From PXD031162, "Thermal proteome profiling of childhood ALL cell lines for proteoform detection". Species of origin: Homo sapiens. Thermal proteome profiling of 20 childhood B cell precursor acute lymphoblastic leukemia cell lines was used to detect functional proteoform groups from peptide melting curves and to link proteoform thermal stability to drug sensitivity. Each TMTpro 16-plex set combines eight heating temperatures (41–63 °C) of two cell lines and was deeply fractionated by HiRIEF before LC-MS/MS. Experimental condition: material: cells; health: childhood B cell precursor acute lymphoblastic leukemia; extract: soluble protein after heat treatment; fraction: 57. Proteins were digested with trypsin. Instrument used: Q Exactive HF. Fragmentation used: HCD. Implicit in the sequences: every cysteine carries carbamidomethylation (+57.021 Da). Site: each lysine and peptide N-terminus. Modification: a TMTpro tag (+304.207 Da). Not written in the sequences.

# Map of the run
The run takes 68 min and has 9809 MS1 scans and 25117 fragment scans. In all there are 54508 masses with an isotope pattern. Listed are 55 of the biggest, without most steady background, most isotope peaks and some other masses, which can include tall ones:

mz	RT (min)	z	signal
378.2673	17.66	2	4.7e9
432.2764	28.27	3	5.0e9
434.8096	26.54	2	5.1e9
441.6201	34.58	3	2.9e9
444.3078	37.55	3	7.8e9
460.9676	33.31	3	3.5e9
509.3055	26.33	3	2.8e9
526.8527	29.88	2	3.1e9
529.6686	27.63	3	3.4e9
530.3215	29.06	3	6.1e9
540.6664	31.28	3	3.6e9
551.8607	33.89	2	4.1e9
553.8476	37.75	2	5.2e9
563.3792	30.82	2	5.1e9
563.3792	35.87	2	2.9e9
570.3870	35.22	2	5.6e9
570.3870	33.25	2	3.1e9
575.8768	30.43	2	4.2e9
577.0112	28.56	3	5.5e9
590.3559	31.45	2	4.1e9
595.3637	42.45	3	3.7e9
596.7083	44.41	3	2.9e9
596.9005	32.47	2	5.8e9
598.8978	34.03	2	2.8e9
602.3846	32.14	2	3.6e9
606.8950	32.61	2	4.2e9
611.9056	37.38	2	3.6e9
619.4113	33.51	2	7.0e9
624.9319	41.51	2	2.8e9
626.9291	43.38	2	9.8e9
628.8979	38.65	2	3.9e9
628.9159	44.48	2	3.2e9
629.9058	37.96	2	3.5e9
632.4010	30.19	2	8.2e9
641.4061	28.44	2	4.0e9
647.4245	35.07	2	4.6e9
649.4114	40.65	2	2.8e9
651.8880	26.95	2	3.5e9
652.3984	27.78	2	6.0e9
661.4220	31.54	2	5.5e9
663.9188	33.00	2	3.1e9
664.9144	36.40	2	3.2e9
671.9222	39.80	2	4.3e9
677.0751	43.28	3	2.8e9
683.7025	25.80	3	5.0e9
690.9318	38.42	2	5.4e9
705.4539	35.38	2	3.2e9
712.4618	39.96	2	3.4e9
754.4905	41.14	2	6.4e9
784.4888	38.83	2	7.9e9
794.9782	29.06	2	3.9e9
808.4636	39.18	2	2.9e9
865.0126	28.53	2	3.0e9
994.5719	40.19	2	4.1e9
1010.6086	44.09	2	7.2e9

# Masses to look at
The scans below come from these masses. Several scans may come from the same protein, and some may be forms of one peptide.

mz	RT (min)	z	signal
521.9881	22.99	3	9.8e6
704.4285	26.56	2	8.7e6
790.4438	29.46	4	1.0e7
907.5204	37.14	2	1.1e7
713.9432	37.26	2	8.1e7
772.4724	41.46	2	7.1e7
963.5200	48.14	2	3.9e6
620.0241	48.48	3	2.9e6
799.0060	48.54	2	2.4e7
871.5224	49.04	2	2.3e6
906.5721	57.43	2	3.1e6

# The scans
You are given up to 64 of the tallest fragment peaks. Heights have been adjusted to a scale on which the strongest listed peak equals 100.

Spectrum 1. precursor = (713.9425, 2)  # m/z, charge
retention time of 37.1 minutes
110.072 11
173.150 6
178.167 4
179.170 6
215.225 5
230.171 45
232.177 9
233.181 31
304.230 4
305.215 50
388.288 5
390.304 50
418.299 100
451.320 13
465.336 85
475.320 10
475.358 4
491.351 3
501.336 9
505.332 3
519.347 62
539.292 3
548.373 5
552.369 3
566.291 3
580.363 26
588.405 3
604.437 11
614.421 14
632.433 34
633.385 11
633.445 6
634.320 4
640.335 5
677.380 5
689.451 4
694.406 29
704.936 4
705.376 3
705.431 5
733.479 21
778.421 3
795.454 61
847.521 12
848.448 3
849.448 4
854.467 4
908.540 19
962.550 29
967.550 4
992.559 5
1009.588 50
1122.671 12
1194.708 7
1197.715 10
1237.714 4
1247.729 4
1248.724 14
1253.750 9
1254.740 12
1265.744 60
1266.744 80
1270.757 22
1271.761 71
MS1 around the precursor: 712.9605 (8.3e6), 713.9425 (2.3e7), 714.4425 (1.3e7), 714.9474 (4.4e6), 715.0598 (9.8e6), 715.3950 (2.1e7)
Possible identities: not identified

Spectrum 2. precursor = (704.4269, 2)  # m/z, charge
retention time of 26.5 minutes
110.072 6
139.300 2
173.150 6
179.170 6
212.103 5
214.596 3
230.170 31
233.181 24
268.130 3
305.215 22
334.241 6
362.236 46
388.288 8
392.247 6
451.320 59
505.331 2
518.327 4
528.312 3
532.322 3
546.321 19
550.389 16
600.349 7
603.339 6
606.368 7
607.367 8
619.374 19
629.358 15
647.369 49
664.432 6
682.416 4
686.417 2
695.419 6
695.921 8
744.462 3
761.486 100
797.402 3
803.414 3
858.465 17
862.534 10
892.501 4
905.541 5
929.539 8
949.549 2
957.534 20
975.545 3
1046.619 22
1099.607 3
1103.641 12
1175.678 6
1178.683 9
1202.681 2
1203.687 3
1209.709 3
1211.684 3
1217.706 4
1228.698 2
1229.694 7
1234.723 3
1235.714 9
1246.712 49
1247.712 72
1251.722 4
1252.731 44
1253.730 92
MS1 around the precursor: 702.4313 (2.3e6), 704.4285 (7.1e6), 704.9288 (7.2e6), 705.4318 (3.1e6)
Possible identities:
#1 GPSTPNVK (confidence 99%)
Source protein: a variant or close relative of Ubiquitin carboxyl-terminal hydrolase 15 (USP15, Q9Y4E8)
Annotation: y1 at 451.320 | y2 at 550.389 | y3 at 664.432 | y4 at 761.486 | y5 at 862.534 | y7 at 1046.619 | b1 at 362.236 | b3 at 546.321 | b4 at 647.369 | b6 at 858.465 | b7 at 957.534 | y4-NH3 at 744.462 | b3-H2O at 528.312 | b4-H2O at 629.358 | a1 at 334.241 | a3 at 518.327 | a4 at 619.374 | a7 at 929.539 | parent-H2O++ at 695.419 | int. PN at 212.103 | tag ion at 305.215 | parent-H2O++ iso1 at 695.921

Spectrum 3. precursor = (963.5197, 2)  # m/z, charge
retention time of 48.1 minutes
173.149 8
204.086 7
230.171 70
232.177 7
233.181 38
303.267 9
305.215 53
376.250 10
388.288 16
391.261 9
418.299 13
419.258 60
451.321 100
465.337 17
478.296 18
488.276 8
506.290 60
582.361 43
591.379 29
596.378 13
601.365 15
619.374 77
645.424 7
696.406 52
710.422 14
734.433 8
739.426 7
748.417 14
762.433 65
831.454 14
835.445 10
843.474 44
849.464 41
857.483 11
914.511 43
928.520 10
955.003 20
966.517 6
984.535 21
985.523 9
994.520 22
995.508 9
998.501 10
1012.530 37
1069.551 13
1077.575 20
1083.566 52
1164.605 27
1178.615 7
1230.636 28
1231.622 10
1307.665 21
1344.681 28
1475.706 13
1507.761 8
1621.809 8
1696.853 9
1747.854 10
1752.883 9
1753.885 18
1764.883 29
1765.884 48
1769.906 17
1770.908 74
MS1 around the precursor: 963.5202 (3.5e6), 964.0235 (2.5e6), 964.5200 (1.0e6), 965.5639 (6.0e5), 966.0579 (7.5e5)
Possible identities:
#1 NSLE[Methyl]SYAFNMK (confidence 90%)
Source protein: Heat shock cognate 71 kDa protein (HSPA8, P11142)
Annotation: y1 at 451.321 | y2 at 582.361 | y3 at 696.406 | y4 at 843.474 | y5 at 914.511 | y6 at 1077.575 | y7 at 1164.605 | y8 at 1307.665 | b1 at 419.258 | b2 at 506.290 | b3 at 619.374 | b4 at 762.433 | b5 at 849.464 | b6 at 1012.530 | b7 at 1083.566 | b8 at 1230.636 | b9 at 1344.681 | b10 at 1475.706 | b2-H2O at 488.276 | b3-H2O at 601.365 | b5-H2O at 831.454 | b6-H2O at 994.520 | b6-NH3 at 995.508 | a1 at 391.261 | a2 at 478.296 | a3 at 591.379 | a6 at 984.535 | parent-NH3++ at 955.003 | tag ion at 305.215

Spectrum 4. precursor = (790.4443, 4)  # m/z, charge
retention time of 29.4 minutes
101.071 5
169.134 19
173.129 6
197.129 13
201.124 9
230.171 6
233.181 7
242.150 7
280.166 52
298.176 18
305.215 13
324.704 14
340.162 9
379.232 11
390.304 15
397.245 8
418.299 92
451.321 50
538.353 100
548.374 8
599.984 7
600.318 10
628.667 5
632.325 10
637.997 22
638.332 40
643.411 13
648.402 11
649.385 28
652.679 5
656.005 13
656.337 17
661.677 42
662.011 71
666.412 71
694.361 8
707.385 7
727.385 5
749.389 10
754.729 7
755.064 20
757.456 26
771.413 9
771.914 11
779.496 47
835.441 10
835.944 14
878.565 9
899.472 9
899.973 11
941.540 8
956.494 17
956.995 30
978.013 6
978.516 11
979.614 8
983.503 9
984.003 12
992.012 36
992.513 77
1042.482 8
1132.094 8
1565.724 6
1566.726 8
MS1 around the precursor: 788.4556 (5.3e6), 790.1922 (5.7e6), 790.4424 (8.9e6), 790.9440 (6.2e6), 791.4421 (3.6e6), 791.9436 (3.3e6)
Possible identities:
#1 IPQNPSPHTHQQQNAPVTVIQSK with an M+1 precursor (confidence 99%)
Source protein: AT-rich interactive domain-containing protein 2 (ARID2, Q68CP9)
Annotation: y1 at 451.321 | y2 at 538.353 | y3 at 666.412 | y4 at 779.496 | y5 at 878.565 | y6 at 979.614 | b1 at 418.299 | b3 at 643.411 | b4 at 757.456 | b6 at 941.540 | b10++ at 707.385 | b11++ at 771.413 | b12++ at 835.441 | b13++ at 899.472 | b13+++ at 599.984 | b14++ at 956.494 | b14+++ at 637.997 | b15++ at 992.012 | b15+++ at 661.677 | y3-H2O at 648.402 | y3-NH3 at 649.385 | y3-H2O++ at 324.704 | b15-NH3++ at 983.503 | b18-NH3++ at 1132.094 | a1 at 390.304 | int. PV-CO at 169.134 | int. VT-CO at 173.129 | int. PV at 197.129 | int. VT at 201.124 | int. IQ at 242.150 | int. PVT-H2O at 280.166 | int. PVT at 298.176 | int. PQN at 340.162 | int. PVTV at 397.245 | Imm-Q at 101.071 | tag ion at 305.215 | b13+++ iso1 at 600.318 | b14+++ iso1 at 638.332 | b15+++ iso1 at 662.011 | b11++ iso1 at 771.914 | b12++ iso1 at 835.944 | b13++ iso1 at 899.973 | b14++ iso1 at 956.995 | b15-NH3++ iso1 at 984.003 | b15++ iso1 at 992.513

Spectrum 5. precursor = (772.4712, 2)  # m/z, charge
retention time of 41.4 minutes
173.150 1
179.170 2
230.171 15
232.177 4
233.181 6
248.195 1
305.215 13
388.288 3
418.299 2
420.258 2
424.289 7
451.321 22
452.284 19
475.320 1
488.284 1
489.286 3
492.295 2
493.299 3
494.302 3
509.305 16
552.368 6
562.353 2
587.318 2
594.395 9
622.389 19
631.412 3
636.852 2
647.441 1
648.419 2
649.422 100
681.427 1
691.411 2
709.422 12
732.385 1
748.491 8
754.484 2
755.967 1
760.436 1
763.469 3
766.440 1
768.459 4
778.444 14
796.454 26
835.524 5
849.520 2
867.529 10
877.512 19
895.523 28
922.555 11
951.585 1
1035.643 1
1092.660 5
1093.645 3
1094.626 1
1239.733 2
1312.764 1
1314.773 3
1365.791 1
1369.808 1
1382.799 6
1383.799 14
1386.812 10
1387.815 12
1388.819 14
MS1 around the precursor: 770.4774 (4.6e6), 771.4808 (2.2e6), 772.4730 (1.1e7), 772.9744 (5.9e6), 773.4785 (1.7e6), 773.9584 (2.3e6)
Possible identities:
#1 FGISSVPTK (confidence 99%)
Source protein: SAP domain-containing ribonucleoprotein (SARNP, P82979)
Annotation: y1 at 451.321 | y2 at 552.368 | y3 at 649.422 | y4 at 748.491 | y5 at 835.524 | y6 at 922.555 | y7 at 1035.643 | y8 at 1092.660 | b1 at 452.284 | b2 at 509.305 | b3 at 622.389 | b4 at 709.422 | b5 at 796.454 | b6 at 895.523 | y3-H2O at 631.412 | b4-H2O at 691.411 | b5-H2O at 778.444 | b6-H2O at 877.512 | a1 at 424.289 | a3 at 594.395 | a4 at 681.427 | a5 at 768.459 | a6 at 867.529 | parent-H2O++ at 763.469 | tag ion at 305.215

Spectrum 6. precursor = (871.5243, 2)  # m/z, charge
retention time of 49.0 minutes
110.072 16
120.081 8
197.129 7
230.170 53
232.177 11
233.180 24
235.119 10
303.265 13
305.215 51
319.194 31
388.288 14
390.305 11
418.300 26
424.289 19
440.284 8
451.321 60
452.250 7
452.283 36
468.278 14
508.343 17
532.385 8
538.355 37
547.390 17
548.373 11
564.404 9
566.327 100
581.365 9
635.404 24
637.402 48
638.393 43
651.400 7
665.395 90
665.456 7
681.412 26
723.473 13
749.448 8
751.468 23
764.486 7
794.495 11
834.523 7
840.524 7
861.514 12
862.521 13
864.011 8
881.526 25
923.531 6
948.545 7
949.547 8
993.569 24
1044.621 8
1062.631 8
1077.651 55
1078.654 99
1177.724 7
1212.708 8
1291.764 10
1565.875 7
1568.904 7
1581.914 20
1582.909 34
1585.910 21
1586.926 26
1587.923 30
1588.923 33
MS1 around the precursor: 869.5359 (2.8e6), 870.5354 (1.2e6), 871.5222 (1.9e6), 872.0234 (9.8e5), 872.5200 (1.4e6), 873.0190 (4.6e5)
Possible identities:
#1 FNVPVSLE[Methyl]SK (confidence 90%)
Source protein: SAP domain-containing ribonucleoprotein (SARNP, P82979)
Annotation: y1 at 451.321 | y2 at 538.355 | y3 at 681.412 | y4 at 794.495 | y5 at 881.526 | y7 at 1077.651 | b1 at 452.283 | b2 at 566.327 | b3 at 665.395 | b5 at 861.514 | b6 at 948.545 | a1 at 424.289 | a3 at 637.402 | parent-H2O++ at 862.521 | Imm-F at 120.081 | tag ion at 305.215 | b6 iso1 at 949.547

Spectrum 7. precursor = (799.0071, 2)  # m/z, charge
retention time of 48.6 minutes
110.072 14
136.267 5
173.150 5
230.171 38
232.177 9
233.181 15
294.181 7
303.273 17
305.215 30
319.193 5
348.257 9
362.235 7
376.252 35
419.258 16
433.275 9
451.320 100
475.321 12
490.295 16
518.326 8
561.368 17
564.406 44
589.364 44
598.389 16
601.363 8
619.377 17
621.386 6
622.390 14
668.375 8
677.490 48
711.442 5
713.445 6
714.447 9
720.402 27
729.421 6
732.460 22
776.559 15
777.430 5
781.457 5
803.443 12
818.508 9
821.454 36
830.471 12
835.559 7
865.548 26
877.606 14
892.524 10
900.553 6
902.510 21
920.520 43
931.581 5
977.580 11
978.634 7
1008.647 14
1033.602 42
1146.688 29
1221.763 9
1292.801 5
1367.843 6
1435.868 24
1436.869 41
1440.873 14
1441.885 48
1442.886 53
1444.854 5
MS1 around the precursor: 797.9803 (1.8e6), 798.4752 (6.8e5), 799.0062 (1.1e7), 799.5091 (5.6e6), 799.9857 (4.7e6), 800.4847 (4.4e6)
Possible identities:
#1 AGGVMTVLIK (confidence 99%)
Source protein: Heat shock cognate 71 kDa protein (HSPA8, P11142)
Annotation: y1 at 451.320 | y2 at 564.406 | y3 at 677.490 | y4 at 776.559 | y5 at 877.606 | y6 at 1008.647 | y9 at 1221.763 | b1 at 376.252 | b2 at 433.275 | b3 at 490.295 | b4 at 589.364 | b5 at 720.402 | b6 at 821.454 | b7 at 920.520 | b8 at 1033.602 | b9 at 1146.688 | b6-H2O at 803.443 | b7-H2O at 902.510 | a1 at 348.257 | a4 at 561.368 | a7 at 892.524 | tag ion at 305.215

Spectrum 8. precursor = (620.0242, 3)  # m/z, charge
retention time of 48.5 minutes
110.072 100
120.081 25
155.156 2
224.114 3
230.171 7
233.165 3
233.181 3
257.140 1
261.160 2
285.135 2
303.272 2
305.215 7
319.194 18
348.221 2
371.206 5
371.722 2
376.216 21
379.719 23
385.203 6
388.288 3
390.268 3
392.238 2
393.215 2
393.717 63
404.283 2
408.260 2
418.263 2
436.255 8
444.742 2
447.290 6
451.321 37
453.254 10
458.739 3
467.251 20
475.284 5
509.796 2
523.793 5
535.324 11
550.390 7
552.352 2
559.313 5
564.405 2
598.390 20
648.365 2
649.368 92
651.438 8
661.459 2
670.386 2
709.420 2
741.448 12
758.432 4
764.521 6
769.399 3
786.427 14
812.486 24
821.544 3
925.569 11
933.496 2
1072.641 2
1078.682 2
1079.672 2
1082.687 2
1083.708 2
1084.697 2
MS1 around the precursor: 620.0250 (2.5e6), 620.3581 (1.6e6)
Possible identities:
#1 MVNHFIAE[Methyl]FK (confidence 90%)
Source protein: Heat shock cognate 71 kDa protein (HSPA8, P11142)
Annotation: y1 at 451.321 | y2 at 598.390 | y3 at 741.448 | y4 at 812.486 | y5 at 925.569 | y6 at 1072.641 | b1 at 436.255 | b2 at 535.324 | b3 at 649.368 | b4 at 786.427 | b4++ at 393.717 | b5 at 933.496 | b5++ at 467.251 | b6++ at 523.793 | b7++ at 559.313 | b4-NH3 at 769.399 | b4-NH3++ at 385.203 | b5-NH3++ at 458.739 | a1 at 408.260 | a4 at 758.432 | int. FI-CO at 233.165 | int. HF-CO at 257.140 | int. FI at 261.160 | int. HF at 285.135 | Imm-H at 110.072 | Imm-F at 120.081 | tag ion at 305.215

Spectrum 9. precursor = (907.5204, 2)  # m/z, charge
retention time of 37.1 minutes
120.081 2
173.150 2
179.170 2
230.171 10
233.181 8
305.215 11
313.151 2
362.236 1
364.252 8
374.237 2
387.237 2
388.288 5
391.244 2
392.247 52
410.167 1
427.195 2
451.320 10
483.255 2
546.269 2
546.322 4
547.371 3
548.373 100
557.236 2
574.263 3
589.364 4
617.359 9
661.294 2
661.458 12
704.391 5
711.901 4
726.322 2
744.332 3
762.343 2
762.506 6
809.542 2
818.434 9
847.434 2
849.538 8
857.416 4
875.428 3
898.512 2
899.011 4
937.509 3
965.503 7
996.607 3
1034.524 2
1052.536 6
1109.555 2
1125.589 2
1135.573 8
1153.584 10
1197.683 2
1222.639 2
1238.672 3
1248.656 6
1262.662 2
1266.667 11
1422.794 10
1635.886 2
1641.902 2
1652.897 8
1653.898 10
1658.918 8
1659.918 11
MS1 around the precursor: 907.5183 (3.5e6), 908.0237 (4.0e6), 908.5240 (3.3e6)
Possible identities:
#1 SPGASNFSTLPK (confidence 99%)
Source protein: Ubiquitin carboxyl-terminal hydrolase 15 (USP15, Q9Y4E8)
Annotation: y1 at 451.320 | y2 at 548.373 | y3 at 661.458 | y4 at 762.506 | y5 at 849.538 | y6 at 996.607 | y8 at 1197.683 | y11 at 1422.794 | y11++ at 711.901 | b1 at 392.247 | b3 at 546.322 | b4 at 617.359 | b5 at 704.391 | b6 at 818.434 | b7 at 965.503 | b8 at 1052.536 | b9 at 1153.584 | b10 at 1266.667 | b8-H2O at 1034.524 | b9-H2O at 1135.573 | b10-H2O at 1248.656 | a1 at 364.252 | a4 at 589.364 | a7 at 937.509 | a9 at 1125.589 | a10 at 1238.672 | parent-H2O++ at 898.512 | parent-NH3++ at 899.011 | int. PGAS at 313.151 | int. PGASN at 427.195 | int. PGASNF at 574.263 | Imm-F at 120.081 | tag ion at 305.215

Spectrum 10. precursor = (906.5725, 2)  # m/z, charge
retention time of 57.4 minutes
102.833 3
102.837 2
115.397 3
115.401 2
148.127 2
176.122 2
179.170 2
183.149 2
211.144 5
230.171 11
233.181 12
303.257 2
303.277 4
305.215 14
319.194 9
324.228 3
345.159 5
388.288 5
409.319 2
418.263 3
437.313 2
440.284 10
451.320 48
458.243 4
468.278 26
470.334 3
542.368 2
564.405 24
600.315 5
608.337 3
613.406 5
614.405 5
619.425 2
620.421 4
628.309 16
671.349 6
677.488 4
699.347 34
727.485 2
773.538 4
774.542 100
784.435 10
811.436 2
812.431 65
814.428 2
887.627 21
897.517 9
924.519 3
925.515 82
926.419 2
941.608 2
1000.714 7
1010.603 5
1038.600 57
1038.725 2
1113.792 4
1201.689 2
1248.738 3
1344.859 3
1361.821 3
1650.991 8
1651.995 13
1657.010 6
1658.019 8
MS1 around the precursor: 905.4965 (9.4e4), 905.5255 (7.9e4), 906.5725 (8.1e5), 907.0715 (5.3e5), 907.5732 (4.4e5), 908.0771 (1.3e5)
Possible identities:
#1 YCALLLPLLK (confidence 99%)
Source protein: Translation initiation factor eIF2B subunit epsilon (EIF2B5, Q13144)
Annotation: y1 at 451.320 | y2 at 564.405 | y3 at 677.488 | y4 at 774.542 | y5 at 887.627 | y6 at 1000.714 | y7 at 1113.792 | y9 at 1344.859 | b1 at 468.278 | b2 at 628.309 | b3 at 699.347 | b4 at 812.431 | b5 at 925.515 | b6 at 1038.600 | b8 at 1248.738 | b9 at 1361.821 | a1 at 440.284 | a2 at 600.315 | a3 at 671.349 | a4 at 784.435 | a5 at 897.517 | a6 at 1010.603 | int. LP-CO at 183.149 | int. LP at 211.144 | int. LLP at 324.228 | int. CAL at 345.159 | int. LLLP at 437.313 | int. CALL at 458.243 | tag ion at 305.215

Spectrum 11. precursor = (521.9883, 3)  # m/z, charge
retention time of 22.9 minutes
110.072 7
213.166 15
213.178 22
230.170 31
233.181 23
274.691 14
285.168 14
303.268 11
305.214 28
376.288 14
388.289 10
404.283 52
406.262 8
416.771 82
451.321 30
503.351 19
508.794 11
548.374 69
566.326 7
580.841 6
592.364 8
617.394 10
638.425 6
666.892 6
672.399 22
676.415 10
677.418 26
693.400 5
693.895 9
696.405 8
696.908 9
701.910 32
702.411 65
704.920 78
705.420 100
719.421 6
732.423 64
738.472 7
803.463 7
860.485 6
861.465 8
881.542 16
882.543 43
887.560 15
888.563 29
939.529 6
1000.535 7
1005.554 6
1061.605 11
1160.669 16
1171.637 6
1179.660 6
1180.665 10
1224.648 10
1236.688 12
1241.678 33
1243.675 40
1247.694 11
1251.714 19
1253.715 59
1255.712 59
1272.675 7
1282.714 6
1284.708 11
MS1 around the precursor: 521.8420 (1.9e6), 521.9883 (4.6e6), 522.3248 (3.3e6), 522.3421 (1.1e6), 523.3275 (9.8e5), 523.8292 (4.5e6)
Possible identities:
#1 VVNDAGRPK (confidence 99%)
Source protein: Heat shock cognate 71 kDa protein (HSPA8, P11142)
Annotation: y1 at 451.321 | y2 at 548.374 | y2++ at 274.691 | y5++ at 416.771 | y7 at 1061.605 | y8 at 1160.669 | y8++ at 580.841 | b1 at 404.283 | b2 at 503.351 | b3 at 617.394 | b4 at 732.423 | b5 at 803.463 | b6 at 860.485 | b7++ at 508.794 | a1 at 376.288 | int. AGR at 285.168 | tag ion at 305.214

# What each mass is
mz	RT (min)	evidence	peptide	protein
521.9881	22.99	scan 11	VVNDAGRPK	HSPA8
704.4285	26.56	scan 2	GPSTPNVK	a variant or close relative of USP15
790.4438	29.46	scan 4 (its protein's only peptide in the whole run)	IPQNPSPHTHQQQNAPVTVIQSK with an M+1 precursor	ARID2 (rests on one peptide)
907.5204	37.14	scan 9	SPGASNFSTLPK	USP15
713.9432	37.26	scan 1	unknown	-
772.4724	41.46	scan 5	FGISSVPTK	SARNP
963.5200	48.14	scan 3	NSLE[Methyl]SYAFNMK	HSPA8
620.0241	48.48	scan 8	MVNHFIAE[Methyl]FK	HSPA8
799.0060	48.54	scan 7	AGGVMTVLIK	HSPA8
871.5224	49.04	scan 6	FNVPVSLE[Methyl]SK	SARNP
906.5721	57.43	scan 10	YCALLLPLLK	EIF2B5

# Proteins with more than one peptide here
- Scans 2 and 9: 2 peptides of Ubiquitin carboxyl-terminal hydrolase 15 (USP15, Q9Y4E8) or of its close relatives.
- Scans 3, 7, 8 and 11: 4 peptides of Heat shock cognate 71 kDa protein (HSPA8, P11142). These scans cover residues 94-102, 237-246, 406-415 and 540-550 of its 646 residues.
- Scans 5 and 6: 2 peptides of SAP domain-containing ribonucleoprotein (SARNP, P82979). These scans cover residues 110-119 and 127-135 of its 210 residues.